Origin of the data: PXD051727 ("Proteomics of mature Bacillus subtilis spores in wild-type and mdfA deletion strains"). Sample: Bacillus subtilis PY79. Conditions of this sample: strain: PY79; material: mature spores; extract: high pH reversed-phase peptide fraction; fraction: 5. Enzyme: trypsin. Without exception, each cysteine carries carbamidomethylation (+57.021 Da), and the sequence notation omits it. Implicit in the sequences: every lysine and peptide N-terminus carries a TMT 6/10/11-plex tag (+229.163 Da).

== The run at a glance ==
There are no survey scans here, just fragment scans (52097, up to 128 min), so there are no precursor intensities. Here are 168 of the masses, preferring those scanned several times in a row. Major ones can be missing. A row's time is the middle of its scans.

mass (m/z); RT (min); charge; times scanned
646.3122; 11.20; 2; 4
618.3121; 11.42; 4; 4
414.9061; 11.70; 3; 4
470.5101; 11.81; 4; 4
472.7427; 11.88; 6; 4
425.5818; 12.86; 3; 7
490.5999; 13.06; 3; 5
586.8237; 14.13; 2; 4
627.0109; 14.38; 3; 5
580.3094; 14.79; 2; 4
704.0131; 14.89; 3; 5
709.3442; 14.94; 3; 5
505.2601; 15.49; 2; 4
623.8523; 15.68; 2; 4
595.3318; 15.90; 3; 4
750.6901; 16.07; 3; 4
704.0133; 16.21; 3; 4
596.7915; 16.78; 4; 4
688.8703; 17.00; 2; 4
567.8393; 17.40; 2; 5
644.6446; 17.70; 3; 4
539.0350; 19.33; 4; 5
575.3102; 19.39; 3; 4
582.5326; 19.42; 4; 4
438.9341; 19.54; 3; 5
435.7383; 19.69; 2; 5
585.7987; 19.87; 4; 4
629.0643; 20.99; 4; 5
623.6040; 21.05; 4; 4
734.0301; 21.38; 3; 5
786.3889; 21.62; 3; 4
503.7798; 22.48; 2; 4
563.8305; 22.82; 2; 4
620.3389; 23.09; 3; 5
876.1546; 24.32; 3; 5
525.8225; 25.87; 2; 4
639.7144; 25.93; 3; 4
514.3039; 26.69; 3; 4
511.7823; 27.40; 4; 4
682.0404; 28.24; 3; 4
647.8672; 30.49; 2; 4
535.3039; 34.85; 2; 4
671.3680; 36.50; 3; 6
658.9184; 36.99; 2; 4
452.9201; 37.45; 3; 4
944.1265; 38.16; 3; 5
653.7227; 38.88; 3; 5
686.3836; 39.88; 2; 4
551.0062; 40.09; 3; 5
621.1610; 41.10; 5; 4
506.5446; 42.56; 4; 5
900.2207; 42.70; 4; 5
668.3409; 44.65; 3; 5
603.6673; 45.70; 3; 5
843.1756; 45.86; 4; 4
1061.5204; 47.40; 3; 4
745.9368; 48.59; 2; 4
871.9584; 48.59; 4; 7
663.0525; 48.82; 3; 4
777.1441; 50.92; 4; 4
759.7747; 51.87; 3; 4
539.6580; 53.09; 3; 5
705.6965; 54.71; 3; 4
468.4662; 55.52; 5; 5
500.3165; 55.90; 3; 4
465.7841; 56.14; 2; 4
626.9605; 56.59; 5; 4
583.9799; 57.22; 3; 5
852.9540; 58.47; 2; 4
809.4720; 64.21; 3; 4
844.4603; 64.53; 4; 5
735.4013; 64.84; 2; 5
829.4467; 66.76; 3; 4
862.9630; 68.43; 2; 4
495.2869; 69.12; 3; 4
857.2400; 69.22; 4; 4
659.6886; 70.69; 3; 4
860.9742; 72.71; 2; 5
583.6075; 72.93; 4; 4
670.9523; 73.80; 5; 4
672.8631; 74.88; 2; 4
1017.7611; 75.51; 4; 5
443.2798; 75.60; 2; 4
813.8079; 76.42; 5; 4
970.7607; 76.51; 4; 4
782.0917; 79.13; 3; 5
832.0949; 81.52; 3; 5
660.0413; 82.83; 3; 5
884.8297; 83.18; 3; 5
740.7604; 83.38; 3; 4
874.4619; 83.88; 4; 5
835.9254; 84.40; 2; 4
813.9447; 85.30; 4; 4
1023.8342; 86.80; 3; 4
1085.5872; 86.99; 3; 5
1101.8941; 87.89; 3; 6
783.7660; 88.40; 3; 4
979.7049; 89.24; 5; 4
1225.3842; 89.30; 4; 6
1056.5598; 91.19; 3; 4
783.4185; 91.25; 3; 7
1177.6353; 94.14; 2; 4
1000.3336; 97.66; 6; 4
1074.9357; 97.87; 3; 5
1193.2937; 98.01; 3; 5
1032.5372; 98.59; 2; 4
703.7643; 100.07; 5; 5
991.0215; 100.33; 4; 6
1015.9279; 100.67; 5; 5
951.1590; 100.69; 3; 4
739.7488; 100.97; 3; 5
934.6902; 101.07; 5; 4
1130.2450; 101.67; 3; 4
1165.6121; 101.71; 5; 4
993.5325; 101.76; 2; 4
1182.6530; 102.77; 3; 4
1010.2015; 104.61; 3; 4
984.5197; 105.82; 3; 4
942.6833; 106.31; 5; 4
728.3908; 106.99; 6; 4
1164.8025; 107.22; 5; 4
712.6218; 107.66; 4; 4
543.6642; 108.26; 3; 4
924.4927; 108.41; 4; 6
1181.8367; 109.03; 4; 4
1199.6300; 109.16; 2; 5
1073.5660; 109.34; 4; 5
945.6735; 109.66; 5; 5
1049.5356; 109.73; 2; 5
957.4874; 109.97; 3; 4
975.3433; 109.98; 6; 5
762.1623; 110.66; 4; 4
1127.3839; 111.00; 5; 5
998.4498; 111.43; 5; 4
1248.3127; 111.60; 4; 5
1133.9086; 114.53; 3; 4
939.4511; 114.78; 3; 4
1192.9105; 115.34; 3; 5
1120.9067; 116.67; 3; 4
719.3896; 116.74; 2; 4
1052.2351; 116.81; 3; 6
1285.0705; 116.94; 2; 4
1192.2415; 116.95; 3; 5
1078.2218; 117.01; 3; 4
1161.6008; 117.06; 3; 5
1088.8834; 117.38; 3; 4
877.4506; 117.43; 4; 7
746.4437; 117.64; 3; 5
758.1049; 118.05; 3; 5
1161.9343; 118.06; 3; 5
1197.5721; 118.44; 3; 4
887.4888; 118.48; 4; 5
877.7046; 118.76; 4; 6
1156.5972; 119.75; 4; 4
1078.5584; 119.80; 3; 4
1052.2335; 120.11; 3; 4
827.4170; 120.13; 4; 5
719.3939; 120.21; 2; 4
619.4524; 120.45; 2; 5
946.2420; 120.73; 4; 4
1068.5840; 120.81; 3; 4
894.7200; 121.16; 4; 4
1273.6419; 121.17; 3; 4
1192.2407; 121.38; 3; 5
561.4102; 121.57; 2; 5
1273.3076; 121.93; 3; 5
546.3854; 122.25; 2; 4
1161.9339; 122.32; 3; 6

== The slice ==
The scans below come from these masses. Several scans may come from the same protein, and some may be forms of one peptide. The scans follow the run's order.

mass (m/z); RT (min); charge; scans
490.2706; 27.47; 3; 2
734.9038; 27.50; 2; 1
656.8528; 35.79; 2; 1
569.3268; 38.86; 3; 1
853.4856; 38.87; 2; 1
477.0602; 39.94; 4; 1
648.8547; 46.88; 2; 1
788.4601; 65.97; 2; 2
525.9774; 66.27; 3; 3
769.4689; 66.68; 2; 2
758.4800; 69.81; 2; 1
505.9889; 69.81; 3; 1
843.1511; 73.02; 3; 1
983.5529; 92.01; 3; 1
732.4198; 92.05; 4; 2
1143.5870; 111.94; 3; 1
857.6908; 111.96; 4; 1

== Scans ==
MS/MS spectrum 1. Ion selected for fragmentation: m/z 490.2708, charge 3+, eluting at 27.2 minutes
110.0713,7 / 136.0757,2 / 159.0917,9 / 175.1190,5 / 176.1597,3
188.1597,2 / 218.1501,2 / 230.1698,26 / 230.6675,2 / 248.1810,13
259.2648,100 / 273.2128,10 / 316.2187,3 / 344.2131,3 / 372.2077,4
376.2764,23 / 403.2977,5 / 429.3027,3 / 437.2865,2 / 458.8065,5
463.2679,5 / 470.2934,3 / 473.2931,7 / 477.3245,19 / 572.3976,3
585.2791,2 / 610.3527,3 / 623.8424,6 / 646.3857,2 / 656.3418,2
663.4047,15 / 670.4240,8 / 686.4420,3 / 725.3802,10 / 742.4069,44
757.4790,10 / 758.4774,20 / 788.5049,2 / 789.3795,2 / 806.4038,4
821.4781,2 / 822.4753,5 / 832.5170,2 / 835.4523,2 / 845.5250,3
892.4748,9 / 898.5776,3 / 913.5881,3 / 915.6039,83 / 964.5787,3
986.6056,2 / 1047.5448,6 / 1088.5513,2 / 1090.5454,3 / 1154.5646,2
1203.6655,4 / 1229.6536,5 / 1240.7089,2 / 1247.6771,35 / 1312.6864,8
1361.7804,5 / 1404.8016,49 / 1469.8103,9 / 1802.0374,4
Assigned peaks: 376.28 -> y1 +K; 477.32 -> y2 +T; 663.40 -> y3 +W; 835.45 -> y5 +GD; 806.40 -> b5; 470.29 -> b2-NH3; 742.41 -> b5-CH4SO; 789.38 -> b5-NH3; 159.09 -> Imm-W; 230.17 -> intact tag
Candidate peptides: {"RTM[+15.9949]GDWTK": "probable, 90%"}

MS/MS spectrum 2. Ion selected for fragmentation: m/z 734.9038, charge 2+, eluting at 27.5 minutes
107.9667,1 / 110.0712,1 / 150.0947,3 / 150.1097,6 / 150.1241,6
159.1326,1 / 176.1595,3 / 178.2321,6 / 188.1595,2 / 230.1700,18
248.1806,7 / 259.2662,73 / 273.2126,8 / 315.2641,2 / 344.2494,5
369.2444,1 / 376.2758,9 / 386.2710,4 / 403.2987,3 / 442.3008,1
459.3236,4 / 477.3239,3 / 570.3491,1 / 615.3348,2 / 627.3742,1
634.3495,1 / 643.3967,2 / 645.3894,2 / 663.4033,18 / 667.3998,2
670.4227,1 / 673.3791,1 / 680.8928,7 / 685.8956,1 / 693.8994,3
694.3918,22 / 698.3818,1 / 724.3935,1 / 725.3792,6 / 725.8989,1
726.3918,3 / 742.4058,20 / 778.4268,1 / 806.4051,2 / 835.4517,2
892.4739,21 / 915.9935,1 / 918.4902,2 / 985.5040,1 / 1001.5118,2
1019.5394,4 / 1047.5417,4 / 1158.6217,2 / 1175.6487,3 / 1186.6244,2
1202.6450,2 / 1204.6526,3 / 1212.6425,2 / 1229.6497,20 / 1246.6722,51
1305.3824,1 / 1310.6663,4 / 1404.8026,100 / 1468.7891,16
The same neutral mass as scan 1, in a different charge state and at about the same time. The peaks in common include that scan's b5, y1, y2, y3 and y5.
Assigned peaks: 376.28 -> y1 +K; 477.32 -> y2 +T; 663.40 -> y3 +W; 778.43 -> y4 +D; 835.45 -> y5 +G; 386.27 -> b1 +R; 634.35 -> b3 +TM[+15.9949]; 806.41 -> b5 +GD; 645.39 -> y3-H2O; 918.49 -> y6-CH4SO; 1019.54 -> y7-CH4SO; 627.37 -> b4-CH4SO; 742.41 -> b5-CH4SO; 459.32 -> a2; 725.90 -> precursor-H2O²⁺; 726.39 -> precursor-NH3²⁺; 1468.79 -> precursor; 230.17 -> intact tag
Candidate peptides: {"RTM[+15.9949]GDWTK": "probable, 90%"}

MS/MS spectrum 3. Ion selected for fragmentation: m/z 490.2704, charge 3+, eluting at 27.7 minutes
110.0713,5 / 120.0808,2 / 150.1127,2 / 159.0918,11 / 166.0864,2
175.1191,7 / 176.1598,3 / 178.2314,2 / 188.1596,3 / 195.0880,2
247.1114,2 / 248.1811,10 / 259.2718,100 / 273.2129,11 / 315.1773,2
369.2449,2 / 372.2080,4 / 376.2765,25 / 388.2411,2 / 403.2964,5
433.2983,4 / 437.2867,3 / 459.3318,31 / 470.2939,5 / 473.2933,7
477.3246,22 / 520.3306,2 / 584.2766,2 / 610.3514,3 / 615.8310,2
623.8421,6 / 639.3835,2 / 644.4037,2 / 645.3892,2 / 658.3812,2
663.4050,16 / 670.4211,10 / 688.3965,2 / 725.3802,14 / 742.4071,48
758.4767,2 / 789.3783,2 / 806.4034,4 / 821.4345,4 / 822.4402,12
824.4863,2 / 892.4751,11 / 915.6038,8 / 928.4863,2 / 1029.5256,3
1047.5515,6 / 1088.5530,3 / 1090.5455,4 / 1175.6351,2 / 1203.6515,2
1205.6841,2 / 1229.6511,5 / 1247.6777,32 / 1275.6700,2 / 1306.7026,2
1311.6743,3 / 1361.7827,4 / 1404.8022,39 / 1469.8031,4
Same precursor as scan 1. Shared peaks include that scan's b5, y1, y2 and y3.
Assigned peaks: 376.28 -> y1 +K; 477.32 -> y2 +T; 663.41 -> y3 +W; 806.40 -> b5; 645.39 -> y3-H2O; 470.29 -> b2-NH3; 742.41 -> b5-CH4SO; 789.38 -> b5-NH3; 928.49 -> b6-CH4SO; 1029.53 -> b7-CH4SO; 459.33 -> a2; 159.09 -> Imm-W
Candidate peptides: {"RTM[+15.9949]GDWTK": "probable, 90%"}

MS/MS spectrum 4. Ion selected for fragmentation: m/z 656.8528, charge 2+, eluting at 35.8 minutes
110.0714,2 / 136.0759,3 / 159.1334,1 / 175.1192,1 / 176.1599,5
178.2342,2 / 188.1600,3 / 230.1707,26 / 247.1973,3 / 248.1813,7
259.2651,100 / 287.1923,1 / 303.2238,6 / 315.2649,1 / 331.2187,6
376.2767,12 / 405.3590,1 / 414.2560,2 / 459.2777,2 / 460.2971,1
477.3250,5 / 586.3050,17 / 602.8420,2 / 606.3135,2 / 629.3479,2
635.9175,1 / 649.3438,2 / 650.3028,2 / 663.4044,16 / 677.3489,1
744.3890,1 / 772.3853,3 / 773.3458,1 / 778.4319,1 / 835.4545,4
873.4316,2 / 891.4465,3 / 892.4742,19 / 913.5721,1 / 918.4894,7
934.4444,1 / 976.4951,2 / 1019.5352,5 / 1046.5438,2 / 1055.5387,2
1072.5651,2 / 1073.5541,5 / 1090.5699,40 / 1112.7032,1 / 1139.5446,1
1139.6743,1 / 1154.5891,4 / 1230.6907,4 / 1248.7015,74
Relative to scan 3, the neutral mass is about 156.10 Da lighter. The peaks in common include that scan's y1, y2 and y3. Moved by the same mass: scan 3's b5 to 650.30 (b4 here).
Assigned peaks: 376.28 -> y1 +K; 477.33 -> y2 +T; 663.40 -> y3 +W; 778.43 -> y4 +D; 835.45 -> y5 +G; 331.22 -> b1 +T; 650.30 -> b4 +M[+15.9949]GD; 460.30 -> y2-NH3; 918.49 -> y6-CH4SO; 414.26 -> b2-CH4SO; 586.31 -> b4-CH4SO; 772.39 -> b5-CH4SO; 873.43 -> b6-CH4SO; 303.22 -> a1; 230.17 -> intact tag
Candidate peptides: {"TM[+15.9949]GDWTK": "probable, 90%"}

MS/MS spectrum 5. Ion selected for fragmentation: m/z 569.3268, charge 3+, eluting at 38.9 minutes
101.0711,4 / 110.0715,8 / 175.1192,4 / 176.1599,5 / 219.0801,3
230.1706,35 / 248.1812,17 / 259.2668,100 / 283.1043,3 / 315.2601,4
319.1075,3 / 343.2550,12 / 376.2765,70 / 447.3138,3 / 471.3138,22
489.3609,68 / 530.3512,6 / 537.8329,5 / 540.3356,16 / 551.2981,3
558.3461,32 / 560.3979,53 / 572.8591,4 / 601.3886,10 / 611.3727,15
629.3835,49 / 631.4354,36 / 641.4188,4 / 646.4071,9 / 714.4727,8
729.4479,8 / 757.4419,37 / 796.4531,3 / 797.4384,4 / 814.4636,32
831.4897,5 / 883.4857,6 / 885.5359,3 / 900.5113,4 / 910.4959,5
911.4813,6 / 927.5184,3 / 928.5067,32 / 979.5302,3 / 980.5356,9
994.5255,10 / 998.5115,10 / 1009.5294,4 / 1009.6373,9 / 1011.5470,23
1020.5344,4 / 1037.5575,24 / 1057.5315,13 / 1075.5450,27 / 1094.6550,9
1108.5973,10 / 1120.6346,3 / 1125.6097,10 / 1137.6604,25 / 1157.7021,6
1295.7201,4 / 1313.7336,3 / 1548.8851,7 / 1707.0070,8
Assigned peaks: 376.28 -> y1 +K; 489.36 -> y2 +I; 560.40 -> y3 +A; 631.44 -> y4 +A; 343.26 -> b1 +L; 471.31 -> b2 +Q; 558.35 -> b3 +S; 629.38 -> b4 +A; 757.44 -> b5 +Q; 814.46 -> b6 +G; 928.51 -> b7 +N; 1075.55 -> b8 +M[+15.9949]; 714.47 -> y5-CH4SO; 885.54 -> y7-CH4SO; 540.34 -> b3-H2O; 611.37 -> b4-H2O; 796.45 -> b6-H2O; 797.44 -> b6-NH3; 910.50 -> b7-H2O; 911.48 -> b7-NH3; 1011.55 -> b8-CH4SO; 1057.53 -> b8-H2O; 315.26 -> a1; 530.35 -> a3; 601.39 -> a4; 729.45 -> a5; 900.51 -> a7; 219.08 -> int(M[+15.9949]A); 319.11 -> int(GNM[+15.9949]); 101.07 -> Imm-Q; 230.17 -> intact tag
Candidate peptides: {"LQSAQGNM[+15.9949]AAIK": "secure, 99%"}

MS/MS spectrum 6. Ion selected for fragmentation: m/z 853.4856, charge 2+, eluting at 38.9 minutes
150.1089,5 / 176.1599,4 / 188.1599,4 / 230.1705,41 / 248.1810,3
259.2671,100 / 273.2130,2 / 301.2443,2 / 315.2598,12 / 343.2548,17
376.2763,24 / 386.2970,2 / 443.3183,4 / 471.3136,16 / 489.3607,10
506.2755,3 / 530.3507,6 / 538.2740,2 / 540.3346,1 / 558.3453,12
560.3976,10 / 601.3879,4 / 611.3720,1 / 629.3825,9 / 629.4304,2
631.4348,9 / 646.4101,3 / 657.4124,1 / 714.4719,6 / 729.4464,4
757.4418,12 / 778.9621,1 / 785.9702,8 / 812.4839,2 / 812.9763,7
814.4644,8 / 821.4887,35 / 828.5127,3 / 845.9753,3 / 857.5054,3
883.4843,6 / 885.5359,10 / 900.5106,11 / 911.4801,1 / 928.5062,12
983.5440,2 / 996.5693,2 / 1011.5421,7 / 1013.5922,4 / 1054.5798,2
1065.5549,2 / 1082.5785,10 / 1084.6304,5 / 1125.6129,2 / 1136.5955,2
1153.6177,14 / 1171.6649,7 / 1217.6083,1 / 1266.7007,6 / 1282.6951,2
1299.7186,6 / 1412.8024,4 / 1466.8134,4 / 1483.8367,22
Same neutral mass as scan 5, at another charge and at about the same time. The peaks in common include that scan's b4, b5, b6, b7, y1, y2, y3 and y4.
Assigned peaks: 376.28 -> y1 +K; 489.36 -> y2 +I; 560.40 -> y3 +A; 631.43 -> y4 +A; 343.25 -> b1 +L; 471.31 -> b2 +Q; 558.35 -> b3 +S; 629.38 -> b4 +A; 757.44 -> b5 +Q; 814.46 -> b6 +G; 928.51 -> b7 +N; 1217.61 -> b10 +M[+15.9949]AA; 714.47 -> y5-CH4SO; 828.51 -> y6-CH4SO; 885.54 -> y7-CH4SO; 1013.59 -> y8-CH4SO; 1084.63 -> y9-CH4SO; 1171.66 -> y10-CH4SO; 1299.72 -> y11-CH4SO; 540.33 -> b3-H2O; 611.37 -> b4-H2O; 911.48 -> b7-NH3; 1011.54 -> b8-CH4SO; 1082.58 -> b9-CH4SO; 1153.62 -> b10-CH4SO; 1266.70 -> b11-CH4SO; 315.26 -> a1; 443.32 -> a2; 530.35 -> a3; 601.39 -> a4; 729.45 -> a5; 900.51 -> a7; 821.49 -> precursor-CH4SO²⁺; 230.17 -> intact tag
Candidate peptides: {"LQSAQGNM[+15.9949]AAIK": "secure, 99%"}

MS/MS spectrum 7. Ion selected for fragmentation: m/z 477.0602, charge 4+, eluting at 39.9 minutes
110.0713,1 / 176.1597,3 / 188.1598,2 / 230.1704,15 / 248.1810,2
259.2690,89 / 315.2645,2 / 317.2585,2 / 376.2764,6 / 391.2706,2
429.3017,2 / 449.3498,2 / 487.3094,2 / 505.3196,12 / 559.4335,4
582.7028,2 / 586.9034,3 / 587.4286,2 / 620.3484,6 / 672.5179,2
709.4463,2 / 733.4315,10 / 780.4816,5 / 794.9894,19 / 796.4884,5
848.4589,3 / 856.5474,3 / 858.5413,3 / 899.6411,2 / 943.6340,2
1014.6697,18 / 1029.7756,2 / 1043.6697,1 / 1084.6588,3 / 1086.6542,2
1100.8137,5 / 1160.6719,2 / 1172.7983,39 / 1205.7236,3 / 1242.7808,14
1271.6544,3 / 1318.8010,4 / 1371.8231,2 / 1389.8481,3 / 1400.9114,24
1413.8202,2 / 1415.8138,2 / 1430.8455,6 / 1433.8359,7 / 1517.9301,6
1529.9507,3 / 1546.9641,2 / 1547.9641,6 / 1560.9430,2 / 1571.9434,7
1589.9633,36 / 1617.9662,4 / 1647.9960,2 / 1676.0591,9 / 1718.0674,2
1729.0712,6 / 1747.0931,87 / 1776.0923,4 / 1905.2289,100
Assigned peaks: 376.28 -> y1 +K; 505.32 -> y2 +E; 620.35 -> y3 +D; 733.43 -> y4 +I; 848.46 -> y5 +D; 1205.72 -> y6 +K; 1318.80 -> y7 +I; 587.43 -> b1 +K; 1172.80 -> b4 +IKD; 586.90 -> b4²⁺; 429.30 -> b5³⁺ +I; 1400.91 -> b6 +D; 1529.95 -> b7 +E; 487.31 -> y2-H2O; 559.43 -> a1; 672.52 -> a2; 1029.78 -> a3; 1905.23 -> precursor; 230.17 -> intact tag
Candidate peptides: {"KIKDIDEK": "secure, 99%"}

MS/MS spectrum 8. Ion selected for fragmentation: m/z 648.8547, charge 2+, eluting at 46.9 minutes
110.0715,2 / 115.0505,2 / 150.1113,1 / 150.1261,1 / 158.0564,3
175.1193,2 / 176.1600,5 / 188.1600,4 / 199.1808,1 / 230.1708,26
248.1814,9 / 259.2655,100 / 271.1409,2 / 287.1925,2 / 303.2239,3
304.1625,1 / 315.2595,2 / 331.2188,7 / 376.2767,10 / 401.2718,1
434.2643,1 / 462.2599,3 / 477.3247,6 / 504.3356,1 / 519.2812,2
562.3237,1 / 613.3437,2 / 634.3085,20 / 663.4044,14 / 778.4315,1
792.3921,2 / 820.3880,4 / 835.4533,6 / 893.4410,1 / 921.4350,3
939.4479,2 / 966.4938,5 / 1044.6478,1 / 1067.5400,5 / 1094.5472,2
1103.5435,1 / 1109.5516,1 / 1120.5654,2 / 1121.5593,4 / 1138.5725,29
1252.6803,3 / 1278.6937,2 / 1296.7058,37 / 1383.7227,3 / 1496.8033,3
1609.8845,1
Compared with scan 4, the neutral mass is about 16.00 Da lighter. The peaks in common include scan 4's b1, y1, y2, y3, y4 and y5. Moved by the same mass: scan 4's b4 to 634.31.
Assigned peaks: 376.28 -> y1 +K; 477.32 -> y2 +T; 663.40 -> y3 +W; 778.43 -> y4 +D; 835.45 -> y5 +G; 966.49 -> y6 +M; 331.22 -> b1 +T; 462.26 -> b2 +M; 519.28 -> b3 +G; 634.31 -> b4 +D; 820.39 -> b5 +W; 921.44 -> b6 +T; 303.22 -> a1; 434.26 -> a2; 792.39 -> a5; 893.44 -> a6; 1296.71 -> precursor; 230.17 -> intact tag
Candidate peptides: {"TMGDWTK": "secure, 99%"}

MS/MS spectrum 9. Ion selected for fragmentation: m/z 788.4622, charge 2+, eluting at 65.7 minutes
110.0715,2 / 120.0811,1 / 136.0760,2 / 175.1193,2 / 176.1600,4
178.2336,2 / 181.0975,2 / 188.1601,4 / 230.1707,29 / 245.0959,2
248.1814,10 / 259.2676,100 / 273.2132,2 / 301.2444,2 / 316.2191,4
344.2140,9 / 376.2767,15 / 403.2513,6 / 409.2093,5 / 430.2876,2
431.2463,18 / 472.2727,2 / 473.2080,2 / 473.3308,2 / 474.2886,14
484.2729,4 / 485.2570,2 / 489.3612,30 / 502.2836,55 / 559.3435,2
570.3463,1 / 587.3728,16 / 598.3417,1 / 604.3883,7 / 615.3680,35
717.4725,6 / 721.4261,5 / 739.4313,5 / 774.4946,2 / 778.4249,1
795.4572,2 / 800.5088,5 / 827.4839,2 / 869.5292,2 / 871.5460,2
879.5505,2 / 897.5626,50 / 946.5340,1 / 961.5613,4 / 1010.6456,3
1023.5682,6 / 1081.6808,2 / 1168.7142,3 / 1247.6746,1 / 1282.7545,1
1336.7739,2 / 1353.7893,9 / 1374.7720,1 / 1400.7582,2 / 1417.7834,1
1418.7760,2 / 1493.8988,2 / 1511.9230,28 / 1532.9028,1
Assigned peaks: 376.28 -> y1 +K; 489.36 -> y2 +L; 604.39 -> y3 +D; 717.47 -> y4 +L; 961.56 -> y6 +PM[+15.9949]; 344.21 -> b1 +N; 431.25 -> b2 +S; 502.28 -> b3 +A; 615.37 -> b4 +I; 800.51 -> y5-CH4SO; 897.56 -> y6-CH4SO; 1010.65 -> y7-CH4SO; 1081.68 -> y8-CH4SO; 1168.71 -> y9-CH4SO; 484.27 -> b3-H2O; 485.26 -> b3-NH3; 598.34 -> b4-NH3; 795.46 -> b6-CH4SO; 1023.57 -> b8-CH4SO; 316.22 -> a1; 403.25 -> a2; 474.29 -> a3; 587.37 -> a4; 473.21 -> int(PM[+15.9949]LD); 230.17 -> intact tag
Candidate peptides: {"NSAIPM[+15.9949]LDLK": "secure, 99%"}

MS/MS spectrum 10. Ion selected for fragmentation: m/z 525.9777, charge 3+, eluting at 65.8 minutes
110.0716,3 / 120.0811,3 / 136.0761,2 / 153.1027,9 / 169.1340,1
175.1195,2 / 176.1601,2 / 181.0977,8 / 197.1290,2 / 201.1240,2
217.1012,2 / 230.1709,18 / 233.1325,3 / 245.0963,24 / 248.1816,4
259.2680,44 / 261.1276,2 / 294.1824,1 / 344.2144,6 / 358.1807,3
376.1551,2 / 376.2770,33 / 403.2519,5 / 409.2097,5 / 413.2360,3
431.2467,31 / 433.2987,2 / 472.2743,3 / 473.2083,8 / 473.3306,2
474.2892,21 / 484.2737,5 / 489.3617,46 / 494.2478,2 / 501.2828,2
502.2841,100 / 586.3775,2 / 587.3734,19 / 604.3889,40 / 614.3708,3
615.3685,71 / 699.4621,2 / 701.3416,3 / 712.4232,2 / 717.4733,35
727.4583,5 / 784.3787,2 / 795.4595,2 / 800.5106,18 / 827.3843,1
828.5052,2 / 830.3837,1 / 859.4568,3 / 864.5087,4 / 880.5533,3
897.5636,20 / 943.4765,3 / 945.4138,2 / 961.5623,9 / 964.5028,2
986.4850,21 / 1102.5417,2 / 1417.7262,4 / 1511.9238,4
Same neutral mass as scan 9, in a different charge state and at about the same time. Recurring here: that scan's b2, b3, b4, y1, y2, y3, y4 and y6.
Assigned peaks: 376.28 -> y1 +K; 489.36 -> y2 +L; 604.39 -> y3 +D; 717.47 -> y4 +L; 864.51 -> y5 +M[+15.9949]; 961.56 -> y6 +P; 344.21 -> b1 +N; 431.25 -> b2 +S; 502.28 -> b3 +A; 615.37 -> b4 +I; 712.42 -> b5 +P; 859.46 -> b6 +M[+15.9949]; 586.38 -> y3-H2O; 294.18 -> y3-NH3²⁺; 699.46 -> y4-H2O; 800.51 -> y5-CH4SO; 897.56 -> y6-CH4SO; 472.27 -> y6-H2O²⁺; 413.24 -> b2-H2O; 484.27 -> b3-H2O; 795.46 -> b6-CH4SO; 403.25 -> a2; 474.29 -> a3; 587.37 -> a4; 217.10 -> int(PM[+15.9949]-CO); 233.13 -> int(M[+15.9949]L-CO); 245.10 -> int(PM[+15.9949]); 261.13 -> int(M[+15.9949]L); 358.18 -> int(IPM[+15.9949]); 376.16 -> int(M[+15.9949]LD); 473.21 -> int(PM[+15.9949]LD); 230.17 -> intact tag
Candidate peptides: {"NSAIPM[+15.9949]LDLK": "secure, 99%"}

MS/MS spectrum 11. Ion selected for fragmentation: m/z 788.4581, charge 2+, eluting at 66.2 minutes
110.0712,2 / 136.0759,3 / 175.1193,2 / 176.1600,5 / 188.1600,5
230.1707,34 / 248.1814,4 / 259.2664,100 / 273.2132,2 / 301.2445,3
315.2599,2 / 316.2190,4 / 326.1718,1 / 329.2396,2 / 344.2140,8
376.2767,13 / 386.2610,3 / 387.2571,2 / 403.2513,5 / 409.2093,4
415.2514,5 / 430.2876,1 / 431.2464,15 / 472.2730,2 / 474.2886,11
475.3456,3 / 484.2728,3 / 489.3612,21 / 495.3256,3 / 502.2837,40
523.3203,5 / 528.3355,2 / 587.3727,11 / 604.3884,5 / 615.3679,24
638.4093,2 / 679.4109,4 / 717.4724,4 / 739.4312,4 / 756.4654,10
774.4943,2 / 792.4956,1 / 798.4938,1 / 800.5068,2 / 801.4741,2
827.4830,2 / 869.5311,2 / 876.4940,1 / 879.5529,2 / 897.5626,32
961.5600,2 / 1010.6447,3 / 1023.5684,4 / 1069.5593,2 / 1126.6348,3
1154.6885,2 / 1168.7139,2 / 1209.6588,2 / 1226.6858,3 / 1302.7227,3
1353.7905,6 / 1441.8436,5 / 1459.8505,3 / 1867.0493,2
The same precursor as scan 9. Recurring here: that scan's b2, b3, b4, y1, y2, y3, y4 and y6.
Assigned peaks: 376.28 -> y1 +K; 489.36 -> y2 +L; 604.39 -> y3 +D; 717.47 -> y4 +L; 961.56 -> y6 +PM[+15.9949]; 344.21 -> b1 +N; 431.25 -> b2 +S; 502.28 -> b3 +A; 615.37 -> b4 +I; 800.51 -> y5-CH4SO; 897.56 -> y6-CH4SO; 1010.64 -> y7-CH4SO; 1168.71 -> y9-CH4SO; 484.27 -> b3-H2O; 1023.57 -> b8-CH4SO; 1069.56 -> b8-H2O; 316.22 -> a1; 403.25 -> a2; 474.29 -> a3; 587.37 -> a4; 756.47 -> precursor-CH4SO²⁺; 230.17 -> intact tag
Candidate peptides: {"NSAIPM[+15.9949]LDLK": "probable, 90%"}

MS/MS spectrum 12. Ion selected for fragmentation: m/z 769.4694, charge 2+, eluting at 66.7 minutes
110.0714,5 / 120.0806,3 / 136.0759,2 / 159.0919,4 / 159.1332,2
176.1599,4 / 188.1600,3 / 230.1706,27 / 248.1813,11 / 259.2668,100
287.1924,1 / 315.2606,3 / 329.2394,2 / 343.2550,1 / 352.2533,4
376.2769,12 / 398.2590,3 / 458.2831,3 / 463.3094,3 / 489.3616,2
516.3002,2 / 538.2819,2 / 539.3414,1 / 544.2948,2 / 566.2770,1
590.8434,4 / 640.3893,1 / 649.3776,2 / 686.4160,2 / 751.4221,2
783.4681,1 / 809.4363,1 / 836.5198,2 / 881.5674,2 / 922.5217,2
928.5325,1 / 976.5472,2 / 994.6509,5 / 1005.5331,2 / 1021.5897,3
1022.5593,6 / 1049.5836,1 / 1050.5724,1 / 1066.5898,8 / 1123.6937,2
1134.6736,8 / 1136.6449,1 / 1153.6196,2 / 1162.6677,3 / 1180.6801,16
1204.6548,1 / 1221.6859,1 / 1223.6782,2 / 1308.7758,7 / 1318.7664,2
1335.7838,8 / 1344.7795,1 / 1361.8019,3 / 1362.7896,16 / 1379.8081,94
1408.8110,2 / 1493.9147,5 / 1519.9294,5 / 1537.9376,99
Assigned peaks: -
Candidate peptides: unknown

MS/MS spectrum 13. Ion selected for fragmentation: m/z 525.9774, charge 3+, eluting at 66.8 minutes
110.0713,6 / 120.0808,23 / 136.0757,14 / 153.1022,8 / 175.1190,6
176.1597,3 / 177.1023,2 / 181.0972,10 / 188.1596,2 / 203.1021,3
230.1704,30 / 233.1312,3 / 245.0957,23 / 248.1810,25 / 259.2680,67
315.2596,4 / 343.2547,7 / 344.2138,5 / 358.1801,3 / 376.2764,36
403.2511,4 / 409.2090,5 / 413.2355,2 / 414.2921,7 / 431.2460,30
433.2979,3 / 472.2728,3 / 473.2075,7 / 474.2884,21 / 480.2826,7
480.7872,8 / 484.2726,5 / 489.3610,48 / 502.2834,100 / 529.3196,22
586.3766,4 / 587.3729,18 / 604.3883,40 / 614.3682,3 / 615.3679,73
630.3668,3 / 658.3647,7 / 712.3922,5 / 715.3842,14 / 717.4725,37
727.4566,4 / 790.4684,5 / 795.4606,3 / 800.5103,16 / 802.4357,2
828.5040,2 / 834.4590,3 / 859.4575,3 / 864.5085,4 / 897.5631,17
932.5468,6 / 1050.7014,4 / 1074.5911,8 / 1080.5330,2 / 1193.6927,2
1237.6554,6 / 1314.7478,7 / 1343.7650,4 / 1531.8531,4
The same neutral mass as scan 9, in a different charge state. Recurring here: scan 9's b1, b2, b3, b4, y1, y2, y3 and y4.
Assigned peaks: 376.28 -> y1 +K; 489.36 -> y2 +L; 604.39 -> y3 +D; 717.47 -> y4 +L; 864.51 -> y5 +M[+15.9949]; 344.21 -> b1 +N; 431.25 -> b2 +S; 502.28 -> b3 +A; 615.37 -> b4 +I; 859.46 -> b6 +PM[+15.9949]; 586.38 -> y3-H2O; 800.51 -> y5-CH4SO; 897.56 -> y6-CH4SO; 413.24 -> b2-H2O; 484.27 -> b3-H2O; 795.46 -> b6-CH4SO; 403.25 -> a2; 474.29 -> a3; 587.37 -> a4; 245.10 -> int(PM[+15.9949]); 358.18 -> int(IPM[+15.9949]); 473.21 -> int(PM[+15.9949]LD); 230.17 -> intact tag
Candidate peptides: {"NSAIPM[+15.9949]LDLK": "secure, 99%"}

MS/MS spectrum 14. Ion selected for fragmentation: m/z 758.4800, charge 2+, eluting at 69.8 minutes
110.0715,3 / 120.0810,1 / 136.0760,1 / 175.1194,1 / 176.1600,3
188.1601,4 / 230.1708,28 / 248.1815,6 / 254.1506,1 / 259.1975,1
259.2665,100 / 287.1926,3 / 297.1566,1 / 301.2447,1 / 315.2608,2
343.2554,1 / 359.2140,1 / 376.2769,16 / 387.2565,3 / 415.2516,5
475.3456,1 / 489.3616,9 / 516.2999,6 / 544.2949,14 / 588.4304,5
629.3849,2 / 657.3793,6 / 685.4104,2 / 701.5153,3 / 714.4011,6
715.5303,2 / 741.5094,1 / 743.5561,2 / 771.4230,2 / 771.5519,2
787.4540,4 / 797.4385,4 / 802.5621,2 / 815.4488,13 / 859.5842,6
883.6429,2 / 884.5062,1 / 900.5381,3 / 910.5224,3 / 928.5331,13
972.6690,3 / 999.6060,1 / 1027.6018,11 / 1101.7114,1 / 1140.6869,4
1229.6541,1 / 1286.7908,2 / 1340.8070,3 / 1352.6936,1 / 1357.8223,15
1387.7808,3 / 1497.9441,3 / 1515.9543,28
Assigned peaks: 376.28 -> y1 +K; 489.36 -> y2 +L; 588.43 -> y3 +V; 701.52 -> y4 +L; 802.56 -> y5 +T; 859.58 -> y6 +G; 972.67 -> y7 +L; 1101.71 -> y8 +E; 287.19 -> b1 +G; 415.25 -> b2 +Q; 544.29 -> b3 +E; 657.38 -> b4 +L; 714.40 -> b5 +G; 815.45 -> b6 +T; 928.53 -> b7 +L; 1027.60 -> b8 +V; 1140.69 -> b9 +L; 797.44 -> b6-H2O; 910.52 -> b7-H2O; 259.20 -> a1; 387.26 -> a2; 516.30 -> a3; 629.38 -> a4; 787.45 -> a6; 900.54 -> a7; 999.61 -> a8; 1515.95 -> precursor; 230.17 -> intact tag
Candidate peptides: {"GQELGTLVLK": "secure, 99%"}

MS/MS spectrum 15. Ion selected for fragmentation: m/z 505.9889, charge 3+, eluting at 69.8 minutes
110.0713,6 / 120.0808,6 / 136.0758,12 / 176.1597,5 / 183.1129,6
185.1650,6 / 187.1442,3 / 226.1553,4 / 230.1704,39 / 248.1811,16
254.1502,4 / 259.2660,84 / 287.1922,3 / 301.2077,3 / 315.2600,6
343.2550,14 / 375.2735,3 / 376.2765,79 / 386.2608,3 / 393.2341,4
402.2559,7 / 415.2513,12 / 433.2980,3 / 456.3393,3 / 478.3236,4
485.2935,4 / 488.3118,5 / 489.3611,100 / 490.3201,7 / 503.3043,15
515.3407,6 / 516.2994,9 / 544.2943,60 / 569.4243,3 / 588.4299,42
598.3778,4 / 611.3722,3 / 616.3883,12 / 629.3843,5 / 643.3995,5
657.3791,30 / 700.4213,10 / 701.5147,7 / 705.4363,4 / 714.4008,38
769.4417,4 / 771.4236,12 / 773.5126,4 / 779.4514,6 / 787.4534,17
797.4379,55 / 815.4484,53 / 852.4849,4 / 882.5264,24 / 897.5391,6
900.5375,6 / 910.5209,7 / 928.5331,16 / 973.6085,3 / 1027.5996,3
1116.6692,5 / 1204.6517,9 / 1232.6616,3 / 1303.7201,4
Same neutral mass as scan 14, at another charge and at about the same time. The peaks in common include scan 14's b5, b6, b7, b8, y1, y2, y3 and y4.
Assigned peaks: 376.28 -> y1 +K; 489.36 -> y2 +L; 588.43 -> y3 +V; 701.51 -> y4 +L; 287.19 -> b1 +G; 415.25 -> b2 +Q; 544.29 -> b3 +E; 657.38 -> b4 +L; 714.40 -> b5 +G; 815.45 -> b6 +T; 928.53 -> b7 +L; 1027.60 -> b8 +V; 478.32 -> y7-NH3²⁺; 797.44 -> b6-H2O; 910.52 -> b7-H2O; 516.30 -> a3; 629.38 -> a4; 787.45 -> a6; 900.54 -> a7; 230.17 -> intact tag
Candidate peptides: {"GQELGTLVLK": "secure, 99%"}

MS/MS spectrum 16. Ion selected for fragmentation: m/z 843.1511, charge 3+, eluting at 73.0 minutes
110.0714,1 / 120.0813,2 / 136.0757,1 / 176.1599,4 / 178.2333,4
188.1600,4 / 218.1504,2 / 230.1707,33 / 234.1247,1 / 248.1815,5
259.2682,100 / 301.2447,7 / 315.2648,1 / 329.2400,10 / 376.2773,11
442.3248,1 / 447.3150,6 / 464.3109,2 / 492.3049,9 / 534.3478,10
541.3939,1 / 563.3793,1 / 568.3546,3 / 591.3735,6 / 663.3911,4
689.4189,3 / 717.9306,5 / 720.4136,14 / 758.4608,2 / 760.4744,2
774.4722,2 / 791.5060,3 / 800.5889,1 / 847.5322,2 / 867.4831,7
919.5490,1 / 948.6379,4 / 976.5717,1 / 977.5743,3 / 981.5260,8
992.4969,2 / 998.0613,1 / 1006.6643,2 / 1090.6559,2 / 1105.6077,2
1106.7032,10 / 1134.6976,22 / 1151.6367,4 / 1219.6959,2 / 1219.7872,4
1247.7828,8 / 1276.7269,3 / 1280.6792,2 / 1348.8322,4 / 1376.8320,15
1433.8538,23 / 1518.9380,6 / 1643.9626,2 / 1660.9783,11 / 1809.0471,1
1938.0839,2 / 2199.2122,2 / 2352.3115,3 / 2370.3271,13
Assigned peaks: 376.28 -> y1 +K; 447.32 -> y2 +A; 534.35 -> y3 +S; 663.39 -> y4 +E; 720.41 -> y5 +G; 867.48 -> y6 +F; 981.53 -> y7 +N; 1151.64 -> y9 +GI; 1280.68 -> y10 +E; 2199.21 -> y16; 329.24 -> b1 +V; 492.30 -> b2 +Y; 591.37 -> b3 +V; 948.64 -> b4 +K; 1134.70 -> b6 +GE; 1247.78 -> b7 +L; 1376.83 -> b8 +E; 1433.85 -> b9 +G; 1660.98 -> b11 +IN; 1643.96 -> b11-NH3; 301.24 -> a1; 464.31 -> a2; 563.38 -> a3; 1106.70 -> a6; 1219.79 -> a7; 1348.83 -> a8; 120.08 -> Imm-F; 136.08 -> Imm-Y; 230.17 -> intact tag
Candidate peptides: {"VYVKGELEGINFGESAK": "secure, 99%"}

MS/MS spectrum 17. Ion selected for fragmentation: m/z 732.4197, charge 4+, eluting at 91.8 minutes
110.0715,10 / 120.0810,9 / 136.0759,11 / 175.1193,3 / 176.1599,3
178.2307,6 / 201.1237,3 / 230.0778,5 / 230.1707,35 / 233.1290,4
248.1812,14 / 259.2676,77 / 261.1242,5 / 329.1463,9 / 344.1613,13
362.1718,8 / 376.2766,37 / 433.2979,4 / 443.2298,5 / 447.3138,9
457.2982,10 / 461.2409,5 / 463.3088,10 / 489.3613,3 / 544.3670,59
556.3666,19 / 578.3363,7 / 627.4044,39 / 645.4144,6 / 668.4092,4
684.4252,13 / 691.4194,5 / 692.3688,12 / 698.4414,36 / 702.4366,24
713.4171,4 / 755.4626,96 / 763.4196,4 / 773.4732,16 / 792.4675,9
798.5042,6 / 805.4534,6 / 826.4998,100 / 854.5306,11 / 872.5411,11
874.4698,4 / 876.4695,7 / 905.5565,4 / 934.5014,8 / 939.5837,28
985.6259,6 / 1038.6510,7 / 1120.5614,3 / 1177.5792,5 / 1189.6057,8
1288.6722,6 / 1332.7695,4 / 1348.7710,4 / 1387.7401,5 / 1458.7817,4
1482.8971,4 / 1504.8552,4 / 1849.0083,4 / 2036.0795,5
Assigned peaks: 376.28 -> y1 +K; 447.31 -> y2 +A; 544.37 -> y3 +P; 645.41 -> y4 +T; 702.44 -> y5 +G; 773.47 -> y6 +A; 872.54 -> y7 +V; 1332.77 -> y11; 457.30 -> b3 +GAV; 556.37 -> b4 +V; 627.40 -> b5 +A; 698.44 -> b6 +A; 755.46 -> b7 +G; 826.50 -> b8 +A; 939.58 -> b9 +I; 1038.65 -> b10 +V; 684.43 -> y5-H2O; 854.53 -> y7-H2O; 1348.77 -> b13-H2O; 798.50 -> a8; 201.12 -> int(TV); 230.08 -> int(ND); 233.13 -> int(PY-CO); 261.12 -> int(PY); 329.15 -> int(VND); 344.16 -> int(PYT-H2O); 362.17 -> int(PYT); 461.24 -> int(PYTV); 136.08 -> Imm-Y; 230.17 -> intact tag
Candidate peptides: {"GAVVAAGAIVVNDVEPYTVVAGTPAK": "secure, 99%"}

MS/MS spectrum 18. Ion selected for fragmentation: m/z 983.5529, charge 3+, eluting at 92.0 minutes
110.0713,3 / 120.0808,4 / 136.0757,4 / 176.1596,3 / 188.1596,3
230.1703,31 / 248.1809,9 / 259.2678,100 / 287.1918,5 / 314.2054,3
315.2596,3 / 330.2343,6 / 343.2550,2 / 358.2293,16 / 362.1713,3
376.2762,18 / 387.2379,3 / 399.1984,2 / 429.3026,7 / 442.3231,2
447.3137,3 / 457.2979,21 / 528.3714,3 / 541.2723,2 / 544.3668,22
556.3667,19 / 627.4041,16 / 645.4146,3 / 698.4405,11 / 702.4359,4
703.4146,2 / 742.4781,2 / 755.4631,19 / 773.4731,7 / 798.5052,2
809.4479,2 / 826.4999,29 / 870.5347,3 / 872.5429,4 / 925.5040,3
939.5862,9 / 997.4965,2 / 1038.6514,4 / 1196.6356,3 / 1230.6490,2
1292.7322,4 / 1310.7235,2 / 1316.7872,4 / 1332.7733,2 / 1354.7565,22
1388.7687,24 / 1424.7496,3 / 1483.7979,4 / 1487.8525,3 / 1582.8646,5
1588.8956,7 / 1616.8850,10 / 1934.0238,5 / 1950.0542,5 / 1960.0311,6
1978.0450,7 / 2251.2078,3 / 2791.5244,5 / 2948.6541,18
Relative to scan 17, this peptide measures about 21.99 Da heavier. The peaks in common include scan 17's y1, y2, y3, y4, y5, y6, y7 and y11.
Assigned peaks: 376.28 -> y1 +K; 447.31 -> y2 +A; 544.37 -> y3 +P; 645.41 -> y4 +T; 702.44 -> y5 +G; 773.47 -> y6 +A; 387.24 -> y6²⁺; 872.54 -> y7 +V; 1332.77 -> y11; 1483.80 -> y12 +E[+21.9819]; 1582.86 -> y13 +V; 2251.21 -> y20; 287.19 -> b1 +G; 358.23 -> b2 +A; 457.30 -> b3 +V; 556.37 -> b4 +V; 627.40 -> b5 +A; 698.44 -> b6 +A; 755.46 -> b7 +G; 826.50 -> b8 +A; 939.59 -> b9 +I; 1038.65 -> b10 +V; 1616.89 -> b15; 1978.05 -> b18 +PYT; 314.21 -> y4-H2O²⁺; 1960.03 -> b18-H2O; 330.23 -> a2; 429.30 -> a3; 528.37 -> a4; 798.51 -> a8; 1588.90 -> a15; 1950.05 -> a18; 2948.65 -> precursor; 362.17 -> int(PYT); 136.08 -> Imm-Y; 230.17 -> intact tag
Candidate peptides: {"GAVVAAGAIVVNDVEPYTVVAGTPAK with a sodium ion in place of a proton (+21.982 Da); the site is not settled": "probable, 90%"}

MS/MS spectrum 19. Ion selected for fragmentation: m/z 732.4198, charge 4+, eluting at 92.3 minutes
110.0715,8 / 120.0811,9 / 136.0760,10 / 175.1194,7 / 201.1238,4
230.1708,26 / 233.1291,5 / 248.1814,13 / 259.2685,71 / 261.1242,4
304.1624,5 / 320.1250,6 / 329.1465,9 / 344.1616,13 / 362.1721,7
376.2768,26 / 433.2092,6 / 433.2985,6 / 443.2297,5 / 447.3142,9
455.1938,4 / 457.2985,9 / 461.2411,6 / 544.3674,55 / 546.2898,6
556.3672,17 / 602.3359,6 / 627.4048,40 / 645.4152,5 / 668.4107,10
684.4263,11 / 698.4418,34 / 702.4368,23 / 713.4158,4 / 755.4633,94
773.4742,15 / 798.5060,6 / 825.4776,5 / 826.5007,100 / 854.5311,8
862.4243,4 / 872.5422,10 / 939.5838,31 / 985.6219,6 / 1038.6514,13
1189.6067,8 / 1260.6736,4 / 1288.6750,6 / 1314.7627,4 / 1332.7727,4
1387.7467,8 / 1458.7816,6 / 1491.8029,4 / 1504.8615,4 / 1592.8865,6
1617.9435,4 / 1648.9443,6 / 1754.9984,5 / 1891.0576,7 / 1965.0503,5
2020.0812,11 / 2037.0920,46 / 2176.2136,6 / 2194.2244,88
Same precursor as scan 17. Recurring here: that scan's y1, y2, y3, y4, y5, y6, y7 and y11.
Assigned peaks: 376.28 -> y1 +K; 447.31 -> y2 +A; 544.37 -> y3 +P; 645.42 -> y4 +T; 702.44 -> y5 +G; 773.47 -> y6 +A; 872.54 -> y7 +V; 1332.77 -> y11; 457.30 -> b3 +GAV; 556.37 -> b4 +V; 627.40 -> b5 +A; 698.44 -> b6 +A; 755.46 -> b7 +G; 826.50 -> b8 +A; 939.58 -> b9 +I; 1038.65 -> b10 +V; 684.43 -> y5-H2O; 854.53 -> y7-H2O; 1314.76 -> y11-H2O; 798.51 -> a8; 201.12 -> int(TV); 233.13 -> int(PY-CO); 261.12 -> int(PY); 329.15 -> int(VND); 344.16 -> int(PYT-H2O); 362.17 -> int(PYT); 461.24 -> int(PYTV); 136.08 -> Imm-Y; 230.17 -> intact tag
Candidate peptides: {"GAVVAAGAIVVNDVEPYTVVAGTPAK": "secure, 99%"}

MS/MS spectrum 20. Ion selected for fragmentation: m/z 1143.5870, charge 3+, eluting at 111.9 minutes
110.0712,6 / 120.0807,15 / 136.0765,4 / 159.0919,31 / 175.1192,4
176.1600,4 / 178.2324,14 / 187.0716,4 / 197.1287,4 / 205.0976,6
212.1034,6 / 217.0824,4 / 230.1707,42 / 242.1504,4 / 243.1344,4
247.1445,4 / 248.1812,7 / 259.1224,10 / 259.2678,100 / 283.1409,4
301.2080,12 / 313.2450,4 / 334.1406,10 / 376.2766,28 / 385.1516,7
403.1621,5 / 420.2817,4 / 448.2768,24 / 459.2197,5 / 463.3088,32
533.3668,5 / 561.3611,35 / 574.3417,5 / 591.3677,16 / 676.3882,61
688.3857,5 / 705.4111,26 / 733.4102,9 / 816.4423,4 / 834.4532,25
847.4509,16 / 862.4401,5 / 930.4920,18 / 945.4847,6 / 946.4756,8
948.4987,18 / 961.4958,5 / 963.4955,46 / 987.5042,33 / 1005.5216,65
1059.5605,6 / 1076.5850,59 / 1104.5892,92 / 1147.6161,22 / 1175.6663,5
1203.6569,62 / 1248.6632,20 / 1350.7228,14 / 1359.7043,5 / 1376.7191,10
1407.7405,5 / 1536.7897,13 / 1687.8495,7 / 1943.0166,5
Assigned peaks: 376.28 -> y1 +K; 463.31 -> y2 +S; 591.37 -> y3 +Q; 705.41 -> y4 +N; 834.45 -> y5 +E; 963.50 -> y6 +E; 1076.59 -> y7 +I; 1147.62 -> y8 +A; 1248.66 -> y9 +T; 1376.72 -> y10 +Q; 301.21 -> b1 +A; 448.28 -> b2 +F; 561.36 -> b3 +I; 676.39 -> b4 +N[+0.9840]; 733.41 -> b5 +G; 847.45 -> b6 +N; 948.50 -> b7 +T; 1005.52 -> b8 +G; 1104.59 -> b9 +V; 1203.66 -> b10 +V; 1350.72 -> b11 +F; 1407.74 -> b12 +G; 1536.79 -> b13 +E; 574.34 -> y3-NH3; 688.39 -> y4-NH3; 816.44 -> y5-H2O; 945.48 -> y6-H2O; 1059.56 -> y7-NH3; 1359.70 -> y10-NH3; 930.49 -> b7-H2O; 987.50 -> b8-H2O; 420.28 -> a2; 533.37 -> a3; 1175.67 -> a10; 187.07 -> int(GE); 205.10 -> int(FG); 217.08 -> int(SE); 242.15 -> int(IQ); 243.13 -> int(EI); 247.14 -> int(VF); 334.14 -> int(FGE); 385.15 -> int(EWS-H2O); 403.16 -> int(EWS); 120.08 -> Imm-F; 159.09 -> Imm-W; 230.17 -> intact tag
Candidate peptides: {"AFIN[+0.9840]GNTGVVFGEWSEIQTAIEENQSK selected as M+1": "probable, 90%"}

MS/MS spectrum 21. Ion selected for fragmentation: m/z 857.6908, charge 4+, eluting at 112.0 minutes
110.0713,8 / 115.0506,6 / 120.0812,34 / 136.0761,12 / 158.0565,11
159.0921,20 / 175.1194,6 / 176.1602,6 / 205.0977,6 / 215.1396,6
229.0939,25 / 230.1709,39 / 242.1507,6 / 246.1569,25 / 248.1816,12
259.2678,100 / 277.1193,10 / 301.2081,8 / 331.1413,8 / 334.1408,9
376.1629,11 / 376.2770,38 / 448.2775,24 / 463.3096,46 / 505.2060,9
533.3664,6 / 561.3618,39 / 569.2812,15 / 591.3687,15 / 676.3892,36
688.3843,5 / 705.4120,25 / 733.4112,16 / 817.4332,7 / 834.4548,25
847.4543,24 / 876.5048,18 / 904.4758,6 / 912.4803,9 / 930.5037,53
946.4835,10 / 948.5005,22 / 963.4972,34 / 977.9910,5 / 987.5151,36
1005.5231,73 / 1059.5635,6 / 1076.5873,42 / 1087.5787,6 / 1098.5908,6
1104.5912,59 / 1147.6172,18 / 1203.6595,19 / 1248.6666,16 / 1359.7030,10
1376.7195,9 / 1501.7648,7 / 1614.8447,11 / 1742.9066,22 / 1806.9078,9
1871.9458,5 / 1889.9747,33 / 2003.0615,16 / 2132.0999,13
Assigned peaks: 376.28 -> y1 +K; 463.31 -> y2 +S; 591.37 -> y3 +Q; 705.41 -> y4 +N; 834.45 -> y5 +E; 963.50 -> y6 +E; 1076.59 -> y7 +I; 1147.62 -> y8 +A; 1248.67 -> y9 +T; 1376.72 -> y10 +Q; 946.48 -> y14²⁺; 301.21 -> b1 +A; 448.28 -> b2 +F; 561.36 -> b3 +I; 676.39 -> b4 +N[+0.9840]; 733.41 -> b5 +G; 847.45 -> b6 +N; 948.50 -> b7 +T; 1005.52 -> b8 +G; 1104.59 -> b9 +V; 1203.66 -> b10 +V; 688.38 -> y4-NH3; 817.43 -> y5-NH3; 1059.56 -> y7-NH3; 1359.70 -> y10-NH3; 987.52 -> b8-H2O; 533.37 -> a3; 205.10 -> int(FG); 242.15 -> int(IQ); 334.14 -> int(FGE); 120.08 -> Imm-F; 159.09 -> Imm-W; 230.17 -> intact tag
Candidate peptides: {"AFIN[+0.9840]GNTGVVFGEWSEIQTAIEENQSK": "secure, 99%"}

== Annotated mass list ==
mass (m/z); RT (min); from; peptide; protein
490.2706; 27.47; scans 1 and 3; RTM[+15.9949]GDWTK; dacF
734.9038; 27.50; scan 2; RTM[+15.9949]GDWTK; dacF
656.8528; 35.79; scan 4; TM[+15.9949]GDWTK; dacF
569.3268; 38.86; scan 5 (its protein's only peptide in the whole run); LQSAQGNM[+15.9949]AAIK; yisT (rests on one peptide)
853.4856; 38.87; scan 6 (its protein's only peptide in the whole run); LQSAQGNM[+15.9949]AAIK; yisT (rests on one peptide)
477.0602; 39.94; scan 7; KIKDIDEK; dapH
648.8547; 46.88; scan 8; TMGDWTK; dacF
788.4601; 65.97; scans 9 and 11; NSAIPM[+15.9949]LDLK; dapH
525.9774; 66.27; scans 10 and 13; NSAIPM[+15.9949]LDLK; dapH
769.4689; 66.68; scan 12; unassigned; -
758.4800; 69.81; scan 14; GQELGTLVLK; dacF
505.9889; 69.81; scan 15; GQELGTLVLK; dacF
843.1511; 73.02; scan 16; VYVKGELEGINFGESAK; dapH
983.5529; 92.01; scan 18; GAVVAAGAIVVNDVEPYTVVAGTPAK plus a sodium ion in place of a proton (+21.982 Da), site not determined; dapH
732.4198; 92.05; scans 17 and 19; GAVVAAGAIVVNDVEPYTVVAGTPAK; dapH
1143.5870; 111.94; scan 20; AFIN[+0.9840]GNTGVVFGEWSEIQTAIEENQSK selected as M+1; dapH
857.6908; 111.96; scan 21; AFIN[+0.9840]GNTGVVFGEWSEIQTAIEENQSK; dapH

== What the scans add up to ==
- Scans 1, 2, 3, 4, 8, 14 and 15: 3 peptides of D-alanyl-D-alanine carboxypeptidase DacF (dacF, P38422). These scans cover residues 343-352 and 380-387 of its 389 residues.
- Scans 7, 9, 10, 11, 13, 16, 17, 18, 19, 20 and 21: 5 peptides of 2,3,4,5-tetrahydropyridine-2,6-dicarboxylate N-acetyltransferase (dapH, O34981). These scans cover residues 24-67, 79-88 and 189-222 of its 236 residues.